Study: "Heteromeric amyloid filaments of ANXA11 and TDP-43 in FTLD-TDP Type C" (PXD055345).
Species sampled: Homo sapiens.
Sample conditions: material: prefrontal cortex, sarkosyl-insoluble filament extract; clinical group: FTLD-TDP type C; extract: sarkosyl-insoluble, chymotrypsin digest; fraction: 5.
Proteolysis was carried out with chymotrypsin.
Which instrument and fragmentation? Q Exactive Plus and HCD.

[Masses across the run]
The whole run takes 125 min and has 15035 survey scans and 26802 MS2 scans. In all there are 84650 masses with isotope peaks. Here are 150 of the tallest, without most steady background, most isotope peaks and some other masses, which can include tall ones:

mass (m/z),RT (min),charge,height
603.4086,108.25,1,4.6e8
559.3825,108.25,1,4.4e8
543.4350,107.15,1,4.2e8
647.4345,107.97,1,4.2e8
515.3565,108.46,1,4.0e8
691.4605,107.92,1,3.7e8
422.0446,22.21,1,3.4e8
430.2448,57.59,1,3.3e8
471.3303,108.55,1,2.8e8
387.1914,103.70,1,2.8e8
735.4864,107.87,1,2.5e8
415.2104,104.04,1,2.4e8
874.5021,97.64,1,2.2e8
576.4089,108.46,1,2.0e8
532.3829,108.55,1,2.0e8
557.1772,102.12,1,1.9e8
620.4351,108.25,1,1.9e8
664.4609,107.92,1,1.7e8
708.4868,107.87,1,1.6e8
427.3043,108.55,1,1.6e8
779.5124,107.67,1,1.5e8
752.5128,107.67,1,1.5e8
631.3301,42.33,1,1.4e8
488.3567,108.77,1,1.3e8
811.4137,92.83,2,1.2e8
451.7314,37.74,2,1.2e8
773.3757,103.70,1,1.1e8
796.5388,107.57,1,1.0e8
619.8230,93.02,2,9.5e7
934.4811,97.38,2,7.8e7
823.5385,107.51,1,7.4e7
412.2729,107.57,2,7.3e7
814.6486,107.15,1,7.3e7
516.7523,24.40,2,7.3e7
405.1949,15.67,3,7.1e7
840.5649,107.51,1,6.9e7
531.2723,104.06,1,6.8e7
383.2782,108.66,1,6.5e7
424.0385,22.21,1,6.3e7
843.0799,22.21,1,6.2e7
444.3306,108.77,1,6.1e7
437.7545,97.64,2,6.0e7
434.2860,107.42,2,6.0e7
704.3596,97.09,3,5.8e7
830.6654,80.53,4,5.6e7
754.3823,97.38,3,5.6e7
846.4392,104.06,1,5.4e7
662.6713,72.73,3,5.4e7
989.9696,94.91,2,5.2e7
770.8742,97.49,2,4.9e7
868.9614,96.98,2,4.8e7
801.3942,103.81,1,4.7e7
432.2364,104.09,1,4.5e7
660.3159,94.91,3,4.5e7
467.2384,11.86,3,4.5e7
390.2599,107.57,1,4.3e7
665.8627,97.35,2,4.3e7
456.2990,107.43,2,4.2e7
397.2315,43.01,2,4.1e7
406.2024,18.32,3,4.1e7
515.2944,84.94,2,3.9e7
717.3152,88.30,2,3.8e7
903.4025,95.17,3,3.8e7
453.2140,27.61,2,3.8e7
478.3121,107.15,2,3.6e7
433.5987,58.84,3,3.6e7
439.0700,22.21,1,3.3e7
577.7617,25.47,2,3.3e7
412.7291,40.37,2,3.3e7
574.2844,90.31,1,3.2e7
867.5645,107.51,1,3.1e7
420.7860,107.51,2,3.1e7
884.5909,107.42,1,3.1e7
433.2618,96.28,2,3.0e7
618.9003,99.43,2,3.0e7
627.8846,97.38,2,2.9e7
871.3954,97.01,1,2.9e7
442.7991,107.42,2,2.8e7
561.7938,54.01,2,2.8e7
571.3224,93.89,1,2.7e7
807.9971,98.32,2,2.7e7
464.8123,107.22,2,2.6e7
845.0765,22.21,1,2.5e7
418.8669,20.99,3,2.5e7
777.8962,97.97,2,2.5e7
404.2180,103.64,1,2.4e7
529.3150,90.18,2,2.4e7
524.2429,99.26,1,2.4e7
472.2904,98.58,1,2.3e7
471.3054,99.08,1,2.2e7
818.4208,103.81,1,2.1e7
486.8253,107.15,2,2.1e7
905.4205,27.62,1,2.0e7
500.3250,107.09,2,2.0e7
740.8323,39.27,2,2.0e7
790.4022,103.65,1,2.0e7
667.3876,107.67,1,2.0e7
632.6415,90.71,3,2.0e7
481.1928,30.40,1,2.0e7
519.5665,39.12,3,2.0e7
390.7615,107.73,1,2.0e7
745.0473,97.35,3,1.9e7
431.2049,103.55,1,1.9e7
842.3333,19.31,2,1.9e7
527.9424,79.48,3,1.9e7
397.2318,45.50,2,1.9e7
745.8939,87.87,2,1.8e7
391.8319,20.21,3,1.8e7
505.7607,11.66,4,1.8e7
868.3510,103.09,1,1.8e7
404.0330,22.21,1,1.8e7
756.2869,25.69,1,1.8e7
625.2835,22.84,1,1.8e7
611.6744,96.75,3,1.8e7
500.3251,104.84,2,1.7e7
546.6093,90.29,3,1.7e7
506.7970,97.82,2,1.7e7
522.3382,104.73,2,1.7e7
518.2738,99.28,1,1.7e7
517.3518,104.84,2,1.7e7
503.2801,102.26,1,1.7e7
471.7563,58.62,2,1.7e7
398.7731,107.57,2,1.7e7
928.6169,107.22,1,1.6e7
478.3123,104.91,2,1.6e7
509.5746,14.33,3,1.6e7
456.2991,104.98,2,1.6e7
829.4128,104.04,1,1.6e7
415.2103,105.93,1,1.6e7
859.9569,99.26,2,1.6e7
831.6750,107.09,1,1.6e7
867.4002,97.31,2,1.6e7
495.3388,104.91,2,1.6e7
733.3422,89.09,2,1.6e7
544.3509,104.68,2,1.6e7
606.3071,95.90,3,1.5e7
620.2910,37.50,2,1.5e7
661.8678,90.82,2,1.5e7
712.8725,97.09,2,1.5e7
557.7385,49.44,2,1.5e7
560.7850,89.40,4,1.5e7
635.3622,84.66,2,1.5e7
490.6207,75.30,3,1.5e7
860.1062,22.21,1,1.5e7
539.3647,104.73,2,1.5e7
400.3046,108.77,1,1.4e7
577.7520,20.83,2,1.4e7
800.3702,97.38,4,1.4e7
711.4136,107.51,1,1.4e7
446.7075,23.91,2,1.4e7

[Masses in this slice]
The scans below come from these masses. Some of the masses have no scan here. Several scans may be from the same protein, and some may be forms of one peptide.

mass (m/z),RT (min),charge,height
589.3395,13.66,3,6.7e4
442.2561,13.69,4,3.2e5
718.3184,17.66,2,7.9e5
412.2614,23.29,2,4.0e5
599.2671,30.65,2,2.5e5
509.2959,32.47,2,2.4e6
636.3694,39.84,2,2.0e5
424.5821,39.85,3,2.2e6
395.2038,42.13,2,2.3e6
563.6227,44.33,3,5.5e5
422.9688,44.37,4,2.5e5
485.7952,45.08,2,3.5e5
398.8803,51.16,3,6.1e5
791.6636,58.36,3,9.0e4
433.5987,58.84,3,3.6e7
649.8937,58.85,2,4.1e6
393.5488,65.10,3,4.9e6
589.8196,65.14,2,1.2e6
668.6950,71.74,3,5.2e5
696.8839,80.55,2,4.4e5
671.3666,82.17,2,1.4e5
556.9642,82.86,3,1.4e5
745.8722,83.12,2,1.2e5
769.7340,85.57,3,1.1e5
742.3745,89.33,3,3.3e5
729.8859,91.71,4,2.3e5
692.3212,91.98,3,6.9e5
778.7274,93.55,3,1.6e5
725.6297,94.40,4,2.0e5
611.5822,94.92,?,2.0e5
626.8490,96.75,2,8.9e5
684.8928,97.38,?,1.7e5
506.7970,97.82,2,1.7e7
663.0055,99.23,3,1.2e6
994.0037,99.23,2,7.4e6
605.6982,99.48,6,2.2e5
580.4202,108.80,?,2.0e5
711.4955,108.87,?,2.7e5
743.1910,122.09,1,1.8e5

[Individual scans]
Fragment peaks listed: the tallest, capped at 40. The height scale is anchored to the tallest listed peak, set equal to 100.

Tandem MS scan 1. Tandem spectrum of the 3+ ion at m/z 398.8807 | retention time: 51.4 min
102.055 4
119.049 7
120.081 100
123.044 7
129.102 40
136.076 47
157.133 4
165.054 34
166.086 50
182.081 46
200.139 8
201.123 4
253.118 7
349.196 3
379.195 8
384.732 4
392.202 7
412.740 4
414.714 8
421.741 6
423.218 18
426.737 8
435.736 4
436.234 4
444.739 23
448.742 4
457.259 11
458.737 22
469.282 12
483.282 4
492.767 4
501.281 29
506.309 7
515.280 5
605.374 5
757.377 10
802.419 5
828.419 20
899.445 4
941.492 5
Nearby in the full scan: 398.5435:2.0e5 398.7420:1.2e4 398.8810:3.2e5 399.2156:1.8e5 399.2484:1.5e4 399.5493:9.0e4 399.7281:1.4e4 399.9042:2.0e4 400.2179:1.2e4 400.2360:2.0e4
Sequences that fit:
  AKNM[Oxidation]EVRAIF | 98%
Interpreted peaks: 102.055 = imm E; 120.081 = imm F; 166.086 = y1; 200.139 = b2; 423.218 = b7^2+; 458.737 = b8^2+; 506.309 = y4; 515.280 = b9^2+; 605.374 = y5; 899.445 = b8-NH3

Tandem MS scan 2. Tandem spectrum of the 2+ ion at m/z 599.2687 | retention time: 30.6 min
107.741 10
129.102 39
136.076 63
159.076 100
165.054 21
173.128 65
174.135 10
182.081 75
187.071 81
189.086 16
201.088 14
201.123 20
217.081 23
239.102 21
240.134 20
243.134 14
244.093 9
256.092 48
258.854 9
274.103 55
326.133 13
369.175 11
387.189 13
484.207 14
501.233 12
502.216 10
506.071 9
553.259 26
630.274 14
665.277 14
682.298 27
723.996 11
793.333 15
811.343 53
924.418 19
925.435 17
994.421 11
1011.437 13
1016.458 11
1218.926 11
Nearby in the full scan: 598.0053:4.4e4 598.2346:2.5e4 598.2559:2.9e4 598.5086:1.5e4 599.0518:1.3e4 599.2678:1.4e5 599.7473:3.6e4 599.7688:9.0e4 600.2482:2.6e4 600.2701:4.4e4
Sequences that fit:
  DASLEEKDQY | 99%
Interpreted peaks: 136.076 = imm Y; 159.076 = a2; 173.128 = int(SL-CO); 182.081 = y1; 187.071 = b2; 201.123 = int(SL); 243.134 = int(LE); 244.093 = int(DQ); 256.092 = b3-H2O; 274.103 = b3; 369.175 = b4-H2O; 387.189 = b4; 501.233 = int(EKDQ); 502.216 = int(EEKD); 553.259 = y4; 665.277 = y5-NH3; 682.298 = y5; 793.333 = y6-H2O; 811.343 = y6; 924.418 = y7; 994.421 = y8-NH3; 1016.458 = b9

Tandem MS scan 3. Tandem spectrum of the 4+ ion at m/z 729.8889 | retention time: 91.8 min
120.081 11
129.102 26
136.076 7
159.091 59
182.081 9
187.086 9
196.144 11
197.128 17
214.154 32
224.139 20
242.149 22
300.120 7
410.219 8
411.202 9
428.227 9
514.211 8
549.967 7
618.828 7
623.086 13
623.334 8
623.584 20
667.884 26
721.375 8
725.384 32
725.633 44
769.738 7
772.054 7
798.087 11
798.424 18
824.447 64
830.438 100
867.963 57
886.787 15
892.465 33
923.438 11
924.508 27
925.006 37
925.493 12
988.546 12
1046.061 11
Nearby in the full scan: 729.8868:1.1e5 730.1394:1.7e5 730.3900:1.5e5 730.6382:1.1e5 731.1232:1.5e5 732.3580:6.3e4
Sequences that fit:
  QLWPSDVDKLSPTDNLPRGSRAHITL | 90%
Interpreted peaks: 159.091 = imm W; 214.154 = a2; 224.139 = b2-H2O; 242.149 = b2; 300.120 = int(PSD); 410.219 = b3-H2O; 411.202 = b3-NH3; 428.227 = b3; 514.211 = int(PSDVD); 549.967 = y15^3+; 667.884 = y12^2+; 725.384 = precursor-H2O^4+; 725.633 = precursor-NH3^4+; 798.087 = y22^3+; 798.424 = y22^3+ iso1; 824.447 = y15^2+; 830.438 = y23^3+; 867.963 = y16^2+; 892.465 = y24^3+; 924.508 = y17^2+; 925.006 = y17^2+ iso1; 988.546 = y18^2+; 1046.061 = y19^2+

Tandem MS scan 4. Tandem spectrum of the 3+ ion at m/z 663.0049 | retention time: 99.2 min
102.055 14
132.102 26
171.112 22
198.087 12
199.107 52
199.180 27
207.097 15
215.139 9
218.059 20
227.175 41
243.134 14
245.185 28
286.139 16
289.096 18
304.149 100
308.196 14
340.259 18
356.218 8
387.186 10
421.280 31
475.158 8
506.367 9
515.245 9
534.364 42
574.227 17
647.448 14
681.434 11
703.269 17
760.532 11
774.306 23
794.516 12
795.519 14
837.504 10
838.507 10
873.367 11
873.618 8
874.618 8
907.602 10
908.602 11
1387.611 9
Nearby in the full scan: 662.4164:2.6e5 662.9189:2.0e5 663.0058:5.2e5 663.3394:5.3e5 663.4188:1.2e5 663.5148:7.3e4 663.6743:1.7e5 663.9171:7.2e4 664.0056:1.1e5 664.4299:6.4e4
Sequences that fit:
  GC[Carbamidomethyl]AADVEAVQTGLDLLEIL | 99%
Interpreted peaks: 102.055 = imm E; 132.102 = y1; 218.059 = b2; 227.175 = y2-H2O; 245.185 = y2; 286.139 = int(ADV); 289.096 = b3; 356.218 = y3-H2O; 387.186 = int(TGLD); 475.158 = b5; 574.227 = b6; 703.269 = b7; 774.306 = b8; 873.367 = b9; 1387.611 = b14

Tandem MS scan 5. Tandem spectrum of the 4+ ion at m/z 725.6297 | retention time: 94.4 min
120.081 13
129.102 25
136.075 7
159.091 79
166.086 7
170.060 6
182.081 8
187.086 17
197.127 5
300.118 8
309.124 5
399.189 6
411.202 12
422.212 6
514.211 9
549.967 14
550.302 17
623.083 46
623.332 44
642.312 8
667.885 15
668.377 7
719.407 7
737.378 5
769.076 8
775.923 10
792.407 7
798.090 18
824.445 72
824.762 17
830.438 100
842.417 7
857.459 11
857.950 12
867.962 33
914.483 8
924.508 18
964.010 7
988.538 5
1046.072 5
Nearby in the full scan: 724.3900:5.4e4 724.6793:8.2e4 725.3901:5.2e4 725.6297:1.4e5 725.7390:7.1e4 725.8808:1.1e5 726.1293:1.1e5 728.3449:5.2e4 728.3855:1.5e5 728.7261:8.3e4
Against scan 3, the neutral mass is about 17.04 Da lighter. The peaks in common include scan 3's y12^2+, y15^2+, y15^3+, y16^2+, y17^2+, y19^2+, y22^3+ and y23^3+.
Sequences that fit:
  [Gln->pyro-Glu]-QLWPSDVDKLSPTDNLPRGSRAHITL | 90%
Interpreted peaks: 159.091 = imm W; 197.127 = a2; 300.118 = int(PSD); 399.189 = int(PSDV); 411.202 = b3; 514.211 = int(PSDVD); 549.967 = y15^3+; 550.302 = y15^3+ iso1; 623.083 = y23^4+; 623.332 = y23^4+ iso1; 642.312 = int(PSDVDK); 667.885 = y12^2+; 769.076 = y21^3+; 775.923 = y14^2+; 798.090 = y22^3+; 824.445 = y15^2+; 830.438 = y23^3+; 867.962 = y16^2+; 924.508 = y17^2+; 1046.072 = y19^2+

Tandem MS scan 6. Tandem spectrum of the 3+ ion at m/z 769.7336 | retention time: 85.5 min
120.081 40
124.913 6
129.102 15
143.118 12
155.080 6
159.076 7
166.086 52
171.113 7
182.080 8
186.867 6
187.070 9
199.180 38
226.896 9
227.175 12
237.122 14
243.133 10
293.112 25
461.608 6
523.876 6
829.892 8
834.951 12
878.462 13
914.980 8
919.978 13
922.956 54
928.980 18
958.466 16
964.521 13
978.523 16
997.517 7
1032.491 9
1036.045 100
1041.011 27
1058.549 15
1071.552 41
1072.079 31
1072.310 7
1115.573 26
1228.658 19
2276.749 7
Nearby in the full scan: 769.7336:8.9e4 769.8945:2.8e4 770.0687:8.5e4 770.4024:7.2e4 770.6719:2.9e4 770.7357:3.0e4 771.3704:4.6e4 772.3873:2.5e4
Sequences that fit:
  IISVTAERGRQQSLESTVDAF | 90%
Interpreted peaks: 120.081 = imm F; 159.076 = int(DA-CO); 166.086 = y1; 187.070 = int(DA); 199.180 = a2; 227.175 = b2; 237.122 = y2; 243.133 = int(LE); 834.951 = b15^2+; 878.462 = b16^2+; 919.978 = b17-H2O^2+; 928.980 = b17^2+; 978.523 = b18^2+; 1032.491 = y19-NH3^2+; 1036.045 = b19^2+; 1041.011 = y19^2+; 1071.552 = b20^2+

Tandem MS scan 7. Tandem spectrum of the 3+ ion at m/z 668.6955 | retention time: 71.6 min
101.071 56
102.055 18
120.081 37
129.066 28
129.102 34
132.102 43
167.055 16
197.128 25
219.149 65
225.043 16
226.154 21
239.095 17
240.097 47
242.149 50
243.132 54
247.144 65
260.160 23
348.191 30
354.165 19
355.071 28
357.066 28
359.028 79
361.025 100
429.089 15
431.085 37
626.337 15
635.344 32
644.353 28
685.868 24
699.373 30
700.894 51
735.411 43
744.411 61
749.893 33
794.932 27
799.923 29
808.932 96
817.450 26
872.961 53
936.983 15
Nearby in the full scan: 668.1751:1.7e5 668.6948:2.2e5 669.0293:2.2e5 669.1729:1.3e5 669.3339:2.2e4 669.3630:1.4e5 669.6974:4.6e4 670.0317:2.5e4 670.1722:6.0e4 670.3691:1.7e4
Sequences that fit:
  FVTPKTTGARVELSEQQL | 90%
Interpreted peaks: 101.071 = imm Q; 102.055 = imm E; 120.081 = imm F; 129.066 = int(GA); 132.102 = y1; 219.149 = a2; 226.154 = int(PK); 242.149 = y2-H2O; 243.132 = y2-NH3; 247.144 = b2; 260.160 = y2; 348.191 = b3; 635.344 = b12-H2O^2+; 644.353 = b12^2+; 700.894 = b13^2+; 735.411 = b14-H2O^2+; 744.411 = b14^2+; 799.923 = b15-H2O^2+; 808.932 = b15^2+; 872.961 = b16^2+; 936.983 = b17^2+

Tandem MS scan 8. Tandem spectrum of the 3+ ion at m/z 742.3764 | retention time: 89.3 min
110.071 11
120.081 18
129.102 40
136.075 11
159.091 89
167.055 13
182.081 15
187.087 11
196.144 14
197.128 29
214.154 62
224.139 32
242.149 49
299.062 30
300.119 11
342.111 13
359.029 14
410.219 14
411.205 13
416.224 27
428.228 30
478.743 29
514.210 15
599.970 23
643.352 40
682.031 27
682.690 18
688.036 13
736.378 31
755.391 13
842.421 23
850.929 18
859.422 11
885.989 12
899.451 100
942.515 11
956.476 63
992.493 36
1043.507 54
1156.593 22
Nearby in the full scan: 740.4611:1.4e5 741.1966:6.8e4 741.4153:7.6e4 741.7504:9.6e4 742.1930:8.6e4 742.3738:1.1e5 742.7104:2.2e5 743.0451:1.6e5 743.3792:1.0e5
Compared with scan 3, this peptide measures about 691.42 Da lighter. The peaks in common include scan 3's b2 and b3. Moved by the same mass, divided by the ion's charge: scan 3's y15^2+ to 478.743 (y9^2+ here), y23^3+ to 599.970 (y17^3+ here).
Sequences that fit:
  QLWPSDVDKLSPTDNLPRGS | 90%
Interpreted peaks: 159.091 = imm W; 214.154 = a2; 224.139 = b2-H2O; 242.149 = b2; 300.119 = int(PSD); 410.219 = b3-H2O; 411.205 = b3-NH3; 416.224 = y4; 428.228 = b3; 478.743 = y9^2+; 514.210 = int(PSDVD); 599.970 = y17^3+; 643.352 = y6; 736.378 = precursor-H2O^3+; 850.929 = y16^2+; 859.422 = y8; 899.451 = y17^2+; 956.476 = y9; 992.493 = y18^2+; 1043.507 = y10; 1156.593 = y11

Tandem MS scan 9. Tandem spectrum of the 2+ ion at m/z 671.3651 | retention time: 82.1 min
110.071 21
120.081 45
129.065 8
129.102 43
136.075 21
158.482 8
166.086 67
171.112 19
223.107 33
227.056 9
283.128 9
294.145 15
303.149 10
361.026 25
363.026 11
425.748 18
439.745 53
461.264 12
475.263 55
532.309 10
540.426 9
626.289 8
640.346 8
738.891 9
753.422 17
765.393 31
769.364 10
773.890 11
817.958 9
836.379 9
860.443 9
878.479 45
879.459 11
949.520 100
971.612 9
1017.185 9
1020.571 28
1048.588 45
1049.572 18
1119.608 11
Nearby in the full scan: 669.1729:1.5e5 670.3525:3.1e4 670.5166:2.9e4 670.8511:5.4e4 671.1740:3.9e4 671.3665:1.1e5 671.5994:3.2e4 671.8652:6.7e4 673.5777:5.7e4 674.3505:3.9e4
Sequences that fit:
  SQGPRPAAIAVAGF | 90%
Interpreted peaks: 120.081 = imm F; 129.065 = int(AG); 166.086 = y1; 171.112 = int(AV); 223.107 = y2; 294.145 = y3; 439.745 = b9^2+; 475.263 = b10^2+; 765.393 = b8; 878.479 = b9; 949.520 = b10; 1048.588 = b11

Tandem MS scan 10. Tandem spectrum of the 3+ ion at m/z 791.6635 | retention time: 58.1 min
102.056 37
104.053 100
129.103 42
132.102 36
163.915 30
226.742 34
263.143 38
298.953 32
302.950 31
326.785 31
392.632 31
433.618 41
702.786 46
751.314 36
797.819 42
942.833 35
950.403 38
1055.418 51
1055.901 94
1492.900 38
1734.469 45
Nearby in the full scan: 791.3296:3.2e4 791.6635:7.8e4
Sequences that fit:
  KDGDEKTDEEAEGPYSDNEML picked at isotope +1 | 60%
Interpreted peaks: 102.056 = imm E; 104.053 = imm M; 132.102 = y1; 263.143 = y2; 702.786 = b13^2+; 751.314 = b14^2+; 950.403 = y8-H2O; 1055.418 = b19^2+

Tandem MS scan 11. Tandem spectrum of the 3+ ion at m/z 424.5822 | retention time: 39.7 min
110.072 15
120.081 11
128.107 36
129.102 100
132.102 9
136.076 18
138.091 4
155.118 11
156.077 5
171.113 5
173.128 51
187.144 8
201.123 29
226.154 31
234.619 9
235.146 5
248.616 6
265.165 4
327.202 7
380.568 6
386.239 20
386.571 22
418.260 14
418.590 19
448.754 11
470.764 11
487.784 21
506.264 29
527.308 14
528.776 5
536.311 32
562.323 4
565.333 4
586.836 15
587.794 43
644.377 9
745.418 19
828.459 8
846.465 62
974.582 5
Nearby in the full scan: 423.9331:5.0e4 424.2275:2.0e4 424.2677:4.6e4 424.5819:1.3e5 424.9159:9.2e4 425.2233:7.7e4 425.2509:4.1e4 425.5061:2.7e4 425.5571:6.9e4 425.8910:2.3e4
Sequences that fit:
  VTPKTTGARVEL | 99%
Interpreted peaks: 132.102 = y1; 173.128 = a2; 201.123 = b2; 327.202 = int(TPK); 487.784 = y9^2+; 527.308 = y10-H2O^2+; 536.311 = y10^2+; 586.836 = y11^2+; 644.377 = y6; 745.418 = y7; 828.459 = y8-H2O; 846.465 = y8

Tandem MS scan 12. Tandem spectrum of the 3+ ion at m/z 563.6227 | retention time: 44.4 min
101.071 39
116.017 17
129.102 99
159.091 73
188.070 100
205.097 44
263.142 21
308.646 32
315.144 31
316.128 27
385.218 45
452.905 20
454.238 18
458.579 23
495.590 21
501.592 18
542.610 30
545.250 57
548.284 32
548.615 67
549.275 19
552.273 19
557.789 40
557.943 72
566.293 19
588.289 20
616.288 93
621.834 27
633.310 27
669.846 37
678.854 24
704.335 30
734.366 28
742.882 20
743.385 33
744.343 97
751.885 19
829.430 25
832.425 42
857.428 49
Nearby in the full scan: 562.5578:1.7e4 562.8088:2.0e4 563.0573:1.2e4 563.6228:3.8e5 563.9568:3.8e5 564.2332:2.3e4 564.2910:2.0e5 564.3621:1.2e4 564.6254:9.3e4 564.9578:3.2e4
Sequences that fit:
  RLDC[Carbamidomethyl]AQLKEKNQW | 99%
Interpreted peaks: 101.071 = imm Q; 159.091 = imm W; 205.097 = y1; 308.646 = b5^2+; 315.144 = y2-H2O; 316.128 = y2-NH3; 385.218 = b3; 545.250 = b4; 549.275 = b9-NH3^2+; 557.789 = b9^2+; 557.943 = precursor-NH3^3+; 588.289 = a5; 616.288 = b5; 621.834 = b10^2+; 669.846 = b11-H2O^2+; 678.854 = b11^2+; 704.335 = y5; 734.366 = b12-NH3^2+; 742.882 = b12^2+; 743.385 = b12^2+ iso1; 744.343 = b6; 829.430 = a7; 832.425 = y6; 857.428 = b7

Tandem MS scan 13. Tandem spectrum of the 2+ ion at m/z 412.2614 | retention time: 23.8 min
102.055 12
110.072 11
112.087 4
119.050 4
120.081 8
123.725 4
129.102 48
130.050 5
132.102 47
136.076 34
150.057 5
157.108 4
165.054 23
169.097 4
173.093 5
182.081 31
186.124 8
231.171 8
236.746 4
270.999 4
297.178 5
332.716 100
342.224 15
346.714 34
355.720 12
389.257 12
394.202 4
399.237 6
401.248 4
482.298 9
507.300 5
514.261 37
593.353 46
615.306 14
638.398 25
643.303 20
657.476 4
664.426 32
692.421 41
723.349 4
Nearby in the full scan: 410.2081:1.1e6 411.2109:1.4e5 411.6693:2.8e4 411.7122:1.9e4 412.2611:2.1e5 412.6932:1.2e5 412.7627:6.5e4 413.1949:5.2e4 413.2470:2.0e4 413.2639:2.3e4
Sequences that fit:
  GKRPPGVL | 90%
Interpreted peaks: 112.087 = imm R-NH3; 132.102 = y1; 169.097 = b2-NH3; 186.124 = b2; 231.171 = y2; 297.178 = b6^2+; 342.224 = b3; 346.714 = b7^2+; 482.298 = y5; 593.353 = b6; 638.398 = y6; 664.426 = a7; 692.421 = b7

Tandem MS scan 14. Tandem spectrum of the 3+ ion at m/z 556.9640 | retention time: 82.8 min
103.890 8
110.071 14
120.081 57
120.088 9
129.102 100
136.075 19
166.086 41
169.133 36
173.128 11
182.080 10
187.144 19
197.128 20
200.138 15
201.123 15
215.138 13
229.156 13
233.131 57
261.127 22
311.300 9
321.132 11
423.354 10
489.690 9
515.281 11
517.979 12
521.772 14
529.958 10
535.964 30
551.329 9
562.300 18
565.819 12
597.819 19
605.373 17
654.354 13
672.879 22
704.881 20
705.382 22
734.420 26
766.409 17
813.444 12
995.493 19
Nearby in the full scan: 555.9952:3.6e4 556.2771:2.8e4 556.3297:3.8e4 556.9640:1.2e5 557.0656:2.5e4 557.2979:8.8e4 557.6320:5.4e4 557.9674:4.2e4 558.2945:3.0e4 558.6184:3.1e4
Sequences that fit:
  M[Oxidation]LTLAKNM[Oxidation]EVRAIF | 99%
Interpreted peaks: 120.081 = imm F; 166.086 = y1; 197.128 = b2-CH4SO; 233.131 = a2; 261.127 = b2; 562.300 = y9^2+; 565.819 = y10-CH4SO^2+; 597.819 = y10^2+; 605.373 = y5; 654.354 = y11^2+; 704.881 = y12^2+; 705.382 = y12^2+ iso1; 734.420 = y6; 995.493 = y8

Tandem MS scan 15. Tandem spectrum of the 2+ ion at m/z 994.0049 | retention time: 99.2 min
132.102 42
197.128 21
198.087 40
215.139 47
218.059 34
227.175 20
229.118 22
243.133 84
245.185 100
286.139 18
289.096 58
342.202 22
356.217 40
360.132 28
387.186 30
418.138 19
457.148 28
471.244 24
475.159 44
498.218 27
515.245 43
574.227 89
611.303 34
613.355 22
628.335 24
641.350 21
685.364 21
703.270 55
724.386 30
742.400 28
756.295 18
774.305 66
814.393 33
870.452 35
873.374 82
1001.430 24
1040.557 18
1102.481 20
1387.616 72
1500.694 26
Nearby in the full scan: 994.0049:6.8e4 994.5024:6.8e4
The same neutral mass as scan 4, in a different charge state and at about the same time. The peaks in common include that scan's b5, b6, b7, b8, b9, b14, y1 and y2.
Sequences that fit:
  GC[Carbamidomethyl]AADVEAVQTGLDLLEIL | 99%
Interpreted peaks: 132.102 = y1; 215.139 = int(LE-CO); 218.059 = b2; 227.175 = y2-H2O; 229.118 = int(VE); 243.133 = int(LE); 245.185 = y2; 286.139 = int(ADV); 289.096 = b3; 342.202 = int(LDL); 356.217 = y3-H2O; 360.132 = b4; 387.186 = int(TGLD); 418.138 = int(C[Carbamidomethyl]AAD); 457.148 = b5-H2O; 471.244 = int(DLLE); 475.159 = b5; 574.227 = b6; 703.270 = b7; 756.295 = b8-H2O; 774.305 = b8; 873.374 = b9; 1001.430 = b10; 1102.481 = b11; 1387.616 = b14; 1500.694 = b15

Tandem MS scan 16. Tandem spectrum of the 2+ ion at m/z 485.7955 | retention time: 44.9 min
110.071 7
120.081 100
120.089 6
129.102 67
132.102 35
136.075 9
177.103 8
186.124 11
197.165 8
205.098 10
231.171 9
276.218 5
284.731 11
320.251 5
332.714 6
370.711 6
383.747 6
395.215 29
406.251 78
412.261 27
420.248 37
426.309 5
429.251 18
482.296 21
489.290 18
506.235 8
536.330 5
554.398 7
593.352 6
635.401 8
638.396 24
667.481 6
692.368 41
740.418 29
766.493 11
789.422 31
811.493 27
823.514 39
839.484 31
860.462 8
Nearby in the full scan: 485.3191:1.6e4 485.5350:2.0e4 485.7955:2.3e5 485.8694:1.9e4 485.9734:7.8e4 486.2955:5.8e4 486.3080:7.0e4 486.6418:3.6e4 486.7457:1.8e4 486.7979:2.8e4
Against scan 13, this peptide measures about 147.07 Da heavier. Shared peaks include scan 13's y1, y2, y5 and y6. Moved by the same mass, divided by the ion's charge: scan 13's b3 to 489.290 (b4 here), b6 to 740.418 (b7 here), b6^2+ to 370.711 (b7^2+ here), b7 to 839.484 (b8 here), b7^2+ to 420.248 (b8^2+ here).
Sequences that fit:
  FGKRPPGVL | 99%
Interpreted peaks: 120.081 = imm F; 132.102 = y1; 177.103 = a2; 186.124 = int(GK); 205.098 = b2; 231.171 = y2; 370.711 = b7^2+; 383.747 = y7^2+; 412.261 = y8^2+; 420.248 = b8^2+; 482.296 = y5; 489.290 = b4; 638.396 = y6; 740.418 = b7; 766.493 = y7; 811.493 = a8; 823.514 = y8; 839.484 = b8

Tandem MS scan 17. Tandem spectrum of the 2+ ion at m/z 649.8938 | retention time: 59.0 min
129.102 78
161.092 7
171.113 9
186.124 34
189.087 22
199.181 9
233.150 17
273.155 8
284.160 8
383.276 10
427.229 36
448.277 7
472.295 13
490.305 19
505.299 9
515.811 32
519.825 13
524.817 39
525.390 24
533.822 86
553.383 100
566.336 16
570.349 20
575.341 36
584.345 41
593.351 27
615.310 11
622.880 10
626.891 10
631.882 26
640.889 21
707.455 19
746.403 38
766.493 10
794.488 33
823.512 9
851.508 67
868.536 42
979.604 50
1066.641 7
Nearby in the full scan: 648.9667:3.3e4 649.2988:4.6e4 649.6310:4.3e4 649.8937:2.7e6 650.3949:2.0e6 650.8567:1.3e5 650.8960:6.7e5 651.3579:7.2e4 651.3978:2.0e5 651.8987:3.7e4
Sequences that fit:
  ILRGLPGSGKSTL | 99%
Interpreted peaks: 161.092 = int(ST-CO); 171.113 = int(GL); 186.124 = int(GK); 189.087 = int(ST); 199.181 = a2; 233.150 = y2; 273.155 = int(SGK); 383.276 = b3; 427.229 = int(PGSGK); 448.277 = y4; 490.305 = b10^2+; 505.299 = y5; 524.817 = b11-H2O^2+; 525.390 = a5; 533.822 = b11^2+; 553.383 = b5; 575.341 = b12-H2O^2+; 584.345 = b12^2+; 593.351 = y12^2+; 640.889 = precursor-H2O^2+; 707.455 = b7; 746.403 = y8; 766.493 = a8; 794.488 = b8; 823.512 = a9; 851.508 = b9; 979.604 = b10; 1066.641 = b11

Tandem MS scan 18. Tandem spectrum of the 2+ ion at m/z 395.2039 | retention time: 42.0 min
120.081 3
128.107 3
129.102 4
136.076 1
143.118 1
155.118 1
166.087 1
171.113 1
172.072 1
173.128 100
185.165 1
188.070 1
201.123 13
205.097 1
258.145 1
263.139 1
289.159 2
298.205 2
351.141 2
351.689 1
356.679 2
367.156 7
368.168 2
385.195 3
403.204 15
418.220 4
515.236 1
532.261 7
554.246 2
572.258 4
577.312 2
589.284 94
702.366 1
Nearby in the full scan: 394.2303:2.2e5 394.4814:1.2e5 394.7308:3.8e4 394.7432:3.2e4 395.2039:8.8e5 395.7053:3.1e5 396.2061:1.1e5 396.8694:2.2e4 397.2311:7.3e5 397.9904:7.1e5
Sequences that fit:
  SLGNGRW | 99%
Interpreted peaks: 143.118 = int(LG-CO); 171.113 = int(LG); 172.072 = int(GN); 173.128 = a2; 201.123 = b2; 205.097 = y1; 258.145 = b3; 351.689 = y6^2+; 385.195 = int(GNGR); 418.220 = y3; 515.236 = y4-NH3; 532.261 = y4; 572.258 = y5-NH3; 589.284 = y5; 702.366 = y6

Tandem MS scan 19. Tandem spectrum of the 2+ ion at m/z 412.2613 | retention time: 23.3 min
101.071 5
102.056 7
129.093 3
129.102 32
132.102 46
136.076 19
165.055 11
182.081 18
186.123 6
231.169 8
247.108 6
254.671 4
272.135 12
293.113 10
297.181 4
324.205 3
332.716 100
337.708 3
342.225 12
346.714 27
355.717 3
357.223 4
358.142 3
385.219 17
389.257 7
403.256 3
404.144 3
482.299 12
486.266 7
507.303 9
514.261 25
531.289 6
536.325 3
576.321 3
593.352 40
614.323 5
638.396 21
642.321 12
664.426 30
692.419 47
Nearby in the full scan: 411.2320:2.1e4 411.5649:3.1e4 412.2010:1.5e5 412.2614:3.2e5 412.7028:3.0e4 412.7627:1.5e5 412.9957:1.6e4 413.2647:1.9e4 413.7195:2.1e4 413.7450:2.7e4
The same precursor as scan 13. Recurring here: scan 13's b6, b6^2+, b7, b7^2+, y1, y2, y5 and y6.
Sequences that fit:
  GKRPPGVL | 99%
Interpreted peaks: 132.102 = y1; 186.123 = b2; 231.169 = y2; 297.181 = b6^2+; 337.708 = b7-H2O^2+; 342.225 = b3; 346.714 = b7^2+; 403.256 = precursor-H2O^2+; 482.299 = y5; 536.325 = b5; 576.321 = b6-NH3; 593.352 = b6; 638.396 = y6; 664.426 = a7; 692.419 = b7

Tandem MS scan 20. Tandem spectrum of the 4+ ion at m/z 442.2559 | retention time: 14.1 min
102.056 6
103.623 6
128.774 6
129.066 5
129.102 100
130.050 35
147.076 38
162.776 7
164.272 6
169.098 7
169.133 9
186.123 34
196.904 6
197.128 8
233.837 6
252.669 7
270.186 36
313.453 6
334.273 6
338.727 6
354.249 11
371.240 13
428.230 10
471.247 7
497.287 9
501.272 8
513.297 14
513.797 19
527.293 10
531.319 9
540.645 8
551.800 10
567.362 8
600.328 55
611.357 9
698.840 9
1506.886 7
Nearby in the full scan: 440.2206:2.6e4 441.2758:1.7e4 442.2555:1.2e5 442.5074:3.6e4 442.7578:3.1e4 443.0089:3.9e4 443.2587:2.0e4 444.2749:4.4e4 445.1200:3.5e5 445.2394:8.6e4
Sequences that fit:
  GKGKPVPTQGSRKGGALQ | 90%
Interpreted peaks: 129.066 = y1-H2O; 130.050 = y1-NH3; 147.076 = y1; 169.098 = b2-NH3; 186.123 = b2; 371.240 = b4; 501.272 = y10^2+; 540.645 = b17^3+; 551.800 = y11^2+; 567.362 = b6; 600.328 = y12^2+

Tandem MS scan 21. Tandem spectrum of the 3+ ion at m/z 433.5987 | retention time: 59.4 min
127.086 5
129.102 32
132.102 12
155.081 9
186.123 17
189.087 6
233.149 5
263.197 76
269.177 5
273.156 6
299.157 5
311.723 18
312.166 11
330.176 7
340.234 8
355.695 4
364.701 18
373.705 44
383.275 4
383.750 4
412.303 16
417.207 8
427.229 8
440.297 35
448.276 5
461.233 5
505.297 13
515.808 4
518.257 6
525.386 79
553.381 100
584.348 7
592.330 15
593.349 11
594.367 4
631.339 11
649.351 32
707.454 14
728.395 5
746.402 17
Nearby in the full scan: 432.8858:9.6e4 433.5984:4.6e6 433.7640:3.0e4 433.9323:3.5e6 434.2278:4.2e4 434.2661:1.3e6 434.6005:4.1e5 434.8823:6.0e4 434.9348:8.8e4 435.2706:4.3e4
The same neutral mass as scan 17, at another charge and at about the same time. Recurring here: that scan's b5, b7, b12^2+, y2, y4, y5, y8 and y12^2+.
Sequences that fit:
  ILRGLPGSGKSTL | 99%
Interpreted peaks: 127.086 = int(PG-CO); 132.102 = y1; 155.081 = int(PG); 186.123 = int(GK); 189.087 = int(ST); 233.149 = y2; 273.156 = int(SGK); 330.176 = int(GSGK); 364.701 = y8-H2O^2+; 373.705 = y8^2+; 383.275 = b3; 412.303 = a4; 427.229 = int(PGSGK); 440.297 = b4; 448.276 = y4; 505.297 = y5; 525.386 = a5; 553.381 = b5; 584.348 = b12^2+; 592.330 = y6; 593.349 = y12^2+; 631.339 = y7-H2O; 649.351 = y7; 707.454 = b7; 728.395 = y8-H2O; 746.402 = y8

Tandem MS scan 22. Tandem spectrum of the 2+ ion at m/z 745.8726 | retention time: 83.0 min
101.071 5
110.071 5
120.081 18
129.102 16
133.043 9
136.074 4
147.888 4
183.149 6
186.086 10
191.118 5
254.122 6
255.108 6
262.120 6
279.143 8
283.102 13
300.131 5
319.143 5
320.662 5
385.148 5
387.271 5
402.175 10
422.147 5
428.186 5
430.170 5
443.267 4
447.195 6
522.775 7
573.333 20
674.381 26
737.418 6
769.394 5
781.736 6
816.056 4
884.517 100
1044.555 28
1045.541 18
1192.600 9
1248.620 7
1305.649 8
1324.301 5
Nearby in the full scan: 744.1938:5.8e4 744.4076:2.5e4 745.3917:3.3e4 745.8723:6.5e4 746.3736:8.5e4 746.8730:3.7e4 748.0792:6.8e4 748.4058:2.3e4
Sequences that fit:
  ANGGFC[Carbamidomethyl]PITGERVL | 99%
Interpreted peaks: 120.081 = imm F; 133.043 = imm C(cam); 186.086 = b2; 262.120 = int(GGF); 283.102 = b4-NH3; 300.131 = b4; 387.271 = y3; 422.147 = int(GGFC[Carbamidomethyl]); 430.170 = b5-NH3; 447.195 = b5; 522.775 = y9^2+; 573.333 = y5; 674.381 = y6; 884.517 = y8; 1044.555 = y9; 1248.620 = y11; 1305.649 = y12

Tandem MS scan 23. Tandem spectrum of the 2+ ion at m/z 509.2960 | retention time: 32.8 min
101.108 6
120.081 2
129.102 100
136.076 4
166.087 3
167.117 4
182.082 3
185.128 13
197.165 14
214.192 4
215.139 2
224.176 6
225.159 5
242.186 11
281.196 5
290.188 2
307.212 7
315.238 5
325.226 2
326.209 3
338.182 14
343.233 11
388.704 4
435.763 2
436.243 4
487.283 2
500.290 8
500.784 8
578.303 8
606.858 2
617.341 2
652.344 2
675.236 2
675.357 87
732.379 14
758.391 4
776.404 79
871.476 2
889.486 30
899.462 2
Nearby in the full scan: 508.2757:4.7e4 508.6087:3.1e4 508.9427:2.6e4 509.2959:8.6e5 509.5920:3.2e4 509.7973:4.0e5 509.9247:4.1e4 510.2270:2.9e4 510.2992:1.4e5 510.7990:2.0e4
Sequences that fit:
  KITPGARGAF | 99%
Interpreted peaks: 101.108 = a1; 120.081 = imm F; 166.087 = y1; 214.192 = a2; 215.139 = int(IT); 224.176 = b2-H2O; 225.159 = b2-NH3; 242.186 = b2; 315.238 = a3; 325.226 = b3-H2O; 326.209 = b3-NH3; 338.182 = y7^2+; 343.233 = b3; 388.704 = y8^2+; 436.243 = y9-H2O^2+; 500.290 = precursor-H2O^2+; 500.784 = precursor-NH3^2+; 578.303 = y6; 675.357 = y7; 758.391 = y8-H2O; 776.404 = y8; 871.476 = y9-H2O; 889.486 = y9

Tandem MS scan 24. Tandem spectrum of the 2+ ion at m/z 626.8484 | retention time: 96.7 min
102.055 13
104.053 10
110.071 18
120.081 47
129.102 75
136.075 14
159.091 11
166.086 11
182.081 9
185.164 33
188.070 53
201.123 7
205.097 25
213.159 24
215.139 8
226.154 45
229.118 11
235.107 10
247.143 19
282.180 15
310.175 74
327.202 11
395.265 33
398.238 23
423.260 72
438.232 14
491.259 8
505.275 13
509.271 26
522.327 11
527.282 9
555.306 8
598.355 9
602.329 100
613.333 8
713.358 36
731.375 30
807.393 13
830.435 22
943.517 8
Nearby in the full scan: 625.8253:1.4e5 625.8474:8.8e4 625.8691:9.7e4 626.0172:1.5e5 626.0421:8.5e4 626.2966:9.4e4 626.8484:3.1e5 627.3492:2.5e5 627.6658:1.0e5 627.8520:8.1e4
Sequences that fit:
  [Gln->pyro-Glu]-QVVLVEPKTAW | 99%
Interpreted peaks: 102.055 = imm E; 159.091 = imm W; 185.164 = int(VL-CO); 201.123 = int(VE-CO); 205.097 = y1; 213.159 = int(VL); 226.154 = int(PK); 229.118 = int(VE); 282.180 = a3; 310.175 = b3; 327.202 = int(PKT); 395.265 = a4; 398.238 = int(PKTA); 423.260 = b4; 505.275 = y4; 522.327 = b5; 602.329 = y5; 713.358 = y6-H2O; 731.375 = y6; 830.435 = y7; 943.517 = y8

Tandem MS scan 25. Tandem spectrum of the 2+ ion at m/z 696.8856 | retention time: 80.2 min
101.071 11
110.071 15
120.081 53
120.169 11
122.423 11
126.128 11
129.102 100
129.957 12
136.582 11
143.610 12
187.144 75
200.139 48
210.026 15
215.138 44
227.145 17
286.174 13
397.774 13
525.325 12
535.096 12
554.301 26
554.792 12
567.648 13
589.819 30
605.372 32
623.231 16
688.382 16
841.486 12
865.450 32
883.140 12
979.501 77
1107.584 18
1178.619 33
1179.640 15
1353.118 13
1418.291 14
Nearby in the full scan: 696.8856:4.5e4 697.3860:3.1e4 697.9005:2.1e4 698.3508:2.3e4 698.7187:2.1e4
Sequences that fit:
  TLAKNMEVRAIF | 90%
Interpreted peaks: 120.081 = imm F; 187.144 = a2; 200.139 = int(AK); 215.138 = b2; 286.174 = b3; 554.301 = y9^2+; 589.819 = y10^2+; 605.372 = y5; 688.382 = precursor-NH3^2+; 865.450 = y7; 979.501 = y8; 1107.584 = y9; 1178.619 = y10

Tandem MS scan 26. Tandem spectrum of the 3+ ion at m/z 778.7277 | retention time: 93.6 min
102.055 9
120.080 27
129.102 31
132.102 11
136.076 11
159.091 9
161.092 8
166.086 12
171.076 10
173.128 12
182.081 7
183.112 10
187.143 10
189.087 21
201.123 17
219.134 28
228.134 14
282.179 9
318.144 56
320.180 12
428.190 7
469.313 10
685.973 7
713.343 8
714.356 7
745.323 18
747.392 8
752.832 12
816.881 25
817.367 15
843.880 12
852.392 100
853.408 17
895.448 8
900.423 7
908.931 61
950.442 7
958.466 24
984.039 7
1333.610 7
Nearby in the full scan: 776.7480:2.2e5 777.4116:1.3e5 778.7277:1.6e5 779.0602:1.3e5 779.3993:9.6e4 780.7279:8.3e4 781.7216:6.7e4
Sequences that fit:
  LNEDDKPHNPMVNAGAIVVTSL | 90%
Interpreted peaks: 102.055 = imm E; 132.102 = y1; 161.092 = int(TS-CO); 171.076 = int(TS-H2O); 189.087 = int(TS); 201.123 = y2-H2O; 219.134 = y2; 228.134 = b2; 320.180 = y3; 816.881 = b15^2+; 843.880 = b16-NH3^2+; 852.392 = b16^2+; 900.423 = b17-NH3^2+; 908.931 = b17^2+; 958.466 = b18^2+

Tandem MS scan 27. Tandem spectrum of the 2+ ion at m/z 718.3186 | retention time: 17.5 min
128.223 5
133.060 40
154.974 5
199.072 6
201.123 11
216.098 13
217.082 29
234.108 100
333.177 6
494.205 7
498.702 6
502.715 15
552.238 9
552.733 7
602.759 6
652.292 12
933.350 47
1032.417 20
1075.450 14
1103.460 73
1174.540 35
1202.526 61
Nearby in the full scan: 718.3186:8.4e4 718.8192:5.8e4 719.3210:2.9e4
Sequences that fit:
  STEDRDNDVAVTN | 85%
Interpreted peaks: 133.060 = y1; 201.123 = int(VT); 216.098 = y2-H2O; 217.082 = y2-NH3; 234.108 = y2; 333.177 = y3; 552.238 = b10^2+; 652.292 = b12^2+; 933.350 = b8; 1032.417 = b9; 1103.460 = b10; 1174.540 = a11; 1202.526 = b11

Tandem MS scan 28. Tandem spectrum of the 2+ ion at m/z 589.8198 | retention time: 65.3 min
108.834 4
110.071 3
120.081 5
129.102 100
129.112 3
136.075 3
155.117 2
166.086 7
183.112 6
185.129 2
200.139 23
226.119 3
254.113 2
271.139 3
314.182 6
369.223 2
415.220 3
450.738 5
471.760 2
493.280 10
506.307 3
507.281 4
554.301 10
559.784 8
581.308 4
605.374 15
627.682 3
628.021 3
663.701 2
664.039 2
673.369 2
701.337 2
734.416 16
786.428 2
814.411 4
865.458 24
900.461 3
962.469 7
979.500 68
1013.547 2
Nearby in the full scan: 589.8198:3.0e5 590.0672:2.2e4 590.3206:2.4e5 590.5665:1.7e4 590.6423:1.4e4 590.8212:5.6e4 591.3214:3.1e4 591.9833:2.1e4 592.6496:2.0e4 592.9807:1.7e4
Against scan 1, the neutral mass is about 16.00 Da lighter. Recurring here: scan 1's b2, y1, y4 and y5. Moved by the same mass, divided by the ion's charge: scan 1's b7^2+ to 415.220, b8^2+ to 450.738, b9^2+ to 507.281.
Sequences that fit:
  AKNMEVRAIF | 99%
Interpreted peaks: 120.081 = imm F; 129.112 = imm R; 166.086 = y1; 183.112 = b2-NH3; 185.129 = int(AI); 200.139 = b2; 314.182 = b3; 415.220 = b7^2+; 450.738 = b8^2+; 506.307 = y4; 507.281 = b9^2+; 554.301 = y9^2+; 581.308 = precursor-NH3^2+; 605.374 = y5; 734.416 = y6; 865.458 = y7; 900.461 = b8; 962.469 = y8-NH3; 979.500 = y8; 1013.547 = b9

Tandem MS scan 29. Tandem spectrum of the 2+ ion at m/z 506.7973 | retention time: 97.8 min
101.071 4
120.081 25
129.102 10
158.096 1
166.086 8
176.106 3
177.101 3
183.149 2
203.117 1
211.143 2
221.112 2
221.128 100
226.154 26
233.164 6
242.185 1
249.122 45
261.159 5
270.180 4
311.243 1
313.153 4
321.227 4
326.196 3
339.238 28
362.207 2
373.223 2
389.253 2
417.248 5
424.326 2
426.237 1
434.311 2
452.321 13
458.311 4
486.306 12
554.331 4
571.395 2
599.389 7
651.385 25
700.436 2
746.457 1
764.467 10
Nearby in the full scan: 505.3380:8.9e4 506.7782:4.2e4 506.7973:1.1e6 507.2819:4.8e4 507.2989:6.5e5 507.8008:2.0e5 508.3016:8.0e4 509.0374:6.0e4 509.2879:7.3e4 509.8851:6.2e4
Sequences that fit:
  TFLPKIFF | 99%
Interpreted peaks: 120.081 = imm F; 166.086 = y1; 183.149 = int(LP-CO); 211.143 = int(LP); 221.128 = a2; 226.154 = int(PK); 233.164 = int(FL-CO); 242.185 = int(KI); 249.122 = b2; 261.159 = int(FL); 313.153 = y2; 326.196 = y5^2+; 339.238 = int(LPK); 362.207 = b3; 389.253 = int(KIF); 426.237 = y3; 452.321 = int(LPKI); 486.306 = int(FLPK); 554.331 = y4; 651.385 = y5; 700.436 = b6; 764.467 = y6

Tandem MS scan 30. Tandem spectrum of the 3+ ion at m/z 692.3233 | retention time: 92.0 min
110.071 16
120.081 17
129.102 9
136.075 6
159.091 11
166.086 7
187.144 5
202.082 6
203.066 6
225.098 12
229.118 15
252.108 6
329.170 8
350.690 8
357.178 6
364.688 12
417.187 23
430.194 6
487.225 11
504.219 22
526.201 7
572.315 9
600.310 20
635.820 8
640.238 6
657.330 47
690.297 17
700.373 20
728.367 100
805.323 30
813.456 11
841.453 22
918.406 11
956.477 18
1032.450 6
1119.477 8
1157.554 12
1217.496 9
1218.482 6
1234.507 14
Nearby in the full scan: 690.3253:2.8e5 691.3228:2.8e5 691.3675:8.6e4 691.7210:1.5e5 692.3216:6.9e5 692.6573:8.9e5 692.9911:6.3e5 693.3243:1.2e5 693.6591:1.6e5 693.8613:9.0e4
Sequences that fit:
  REGSGIGAIDSNLDWSHNF | 99%
Interpreted peaks: 110.071 = imm H; 120.081 = imm F; 159.091 = imm W; 166.086 = y1; 202.082 = int(SN); 203.066 = int(DS); 225.098 = int(SH); 229.118 = int(ID); 252.108 = int(HN); 329.170 = b7^2+; 357.178 = int(GAID); 364.688 = b8^2+; 417.187 = y3; 430.194 = int(IDSN); 487.225 = b5; 504.219 = y4; 526.201 = int(DWSH); 572.315 = a6; 600.310 = b6; 635.820 = b13^2+; 657.330 = b7; 690.297 = y5; 700.373 = a8; 728.367 = b8; 805.323 = y6; 813.456 = a9; 841.453 = b9; 918.406 = y7; 956.477 = b10; 1032.450 = y8; 1119.477 = y9; 1157.554 = b12; 1234.507 = y10

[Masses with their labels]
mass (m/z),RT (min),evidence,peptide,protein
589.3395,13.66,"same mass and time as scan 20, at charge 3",GKGKPVPTQGSRKGGALQ,CNP
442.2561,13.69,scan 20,GKGKPVPTQGSRKGGALQ,CNP
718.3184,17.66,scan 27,STEDRDNDVAVTN,TNR
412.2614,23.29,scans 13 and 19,GKRPPGVL,CNP
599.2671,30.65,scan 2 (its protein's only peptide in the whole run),DASLEEKDQY,GOLGA4 (rests on one peptide)
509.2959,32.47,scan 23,KITPGARGAF,CNP
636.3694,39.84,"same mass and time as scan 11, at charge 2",VTPKTTGARVEL,CNP
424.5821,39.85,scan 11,VTPKTTGARVEL,CNP
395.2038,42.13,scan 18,SLGNGRW,CNP
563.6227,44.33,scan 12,RLDC[Carbamidomethyl]AQLKEKNQW,CNP
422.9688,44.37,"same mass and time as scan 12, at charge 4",RLDC[Carbamidomethyl]AQLKEKNQW,CNP
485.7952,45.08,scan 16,FGKRPPGVL,CNP
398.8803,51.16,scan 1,AKNM[Oxidation]EVRAIF,CNP
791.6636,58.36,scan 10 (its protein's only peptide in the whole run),KDGDEKTDEEAEGPYSDNEML picked at isotope +1 (uncertain),"REEP3, if the peptide is right (rests on one peptide)"
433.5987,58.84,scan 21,ILRGLPGSGKSTL,CNP
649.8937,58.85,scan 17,ILRGLPGSGKSTL,CNP
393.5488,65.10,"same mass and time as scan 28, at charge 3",AKNMEVRAIF,CNP
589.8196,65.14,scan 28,AKNMEVRAIF,CNP
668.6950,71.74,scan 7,FVTPKTTGARVELSEQQL,CNP
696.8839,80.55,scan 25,TLAKNMEVRAIF,CNP
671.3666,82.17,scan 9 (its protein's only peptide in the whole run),SQGPRPAAIAVAGF,SLC2A1 (rests on one peptide)
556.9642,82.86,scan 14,M[Oxidation]LTLAKNM[Oxidation]EVRAIF,CNP
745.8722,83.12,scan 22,ANGGFC[Carbamidomethyl]PITGERVL,GLS
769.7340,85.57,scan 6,IISVTAERGRQQSLESTVDAF,TNR
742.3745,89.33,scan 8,QLWPSDVDKLSPTDNLPRGS,CNP
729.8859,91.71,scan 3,QLWPSDVDKLSPTDNLPRGSRAHITL,CNP
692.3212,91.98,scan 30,REGSGIGAIDSNLDWSHNF,CS
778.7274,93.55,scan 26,LNEDDKPHNPMVNAGAIVVTSL,GLS
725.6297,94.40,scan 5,[Gln->pyro-Glu]-QLWPSDVDKLSPTDNLPRGSRAHITL,CNP
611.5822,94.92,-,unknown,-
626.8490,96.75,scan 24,[Gln->pyro-Glu]-QVVLVEPKTAW,CNP
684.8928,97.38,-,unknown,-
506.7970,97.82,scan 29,TFLPKIFF,CNP
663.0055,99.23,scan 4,GC[Carbamidomethyl]AADVEAVQTGLDLLEIL,CNP
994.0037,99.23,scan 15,GC[Carbamidomethyl]AADVEAVQTGLDLLEIL,CNP
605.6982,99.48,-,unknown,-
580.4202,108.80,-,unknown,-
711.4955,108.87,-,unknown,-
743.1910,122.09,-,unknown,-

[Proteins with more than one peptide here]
- Scans 1, 3, 4, 5, 7, 8, 11, 12, 13, 14, 15, 16, 17, 18, 19, 20, 21, 23, 24, 25, 28 and 29: 17 peptides of 2',3'-cyclic-nucleotide 3'-phosphodiesterase (CNP, P09543). These scans cover residues 11-18, 54-66, 87-96, 144-167, 242-250, 290-352, 374-394 and 399-416 of its 421 residues.
- Scans 6 and 27: 2 peptides of Tenascin-R (TNR, Q92752). These scans cover residues 751-771 and 1277-1289 of its 1358 residues.
- Scans 22 and 26: 2 peptides of Glutaminase kidney isoform, mitochondrial (GLS, O94925). These scans cover residues 323-344 and 435-448 of its 669 residues.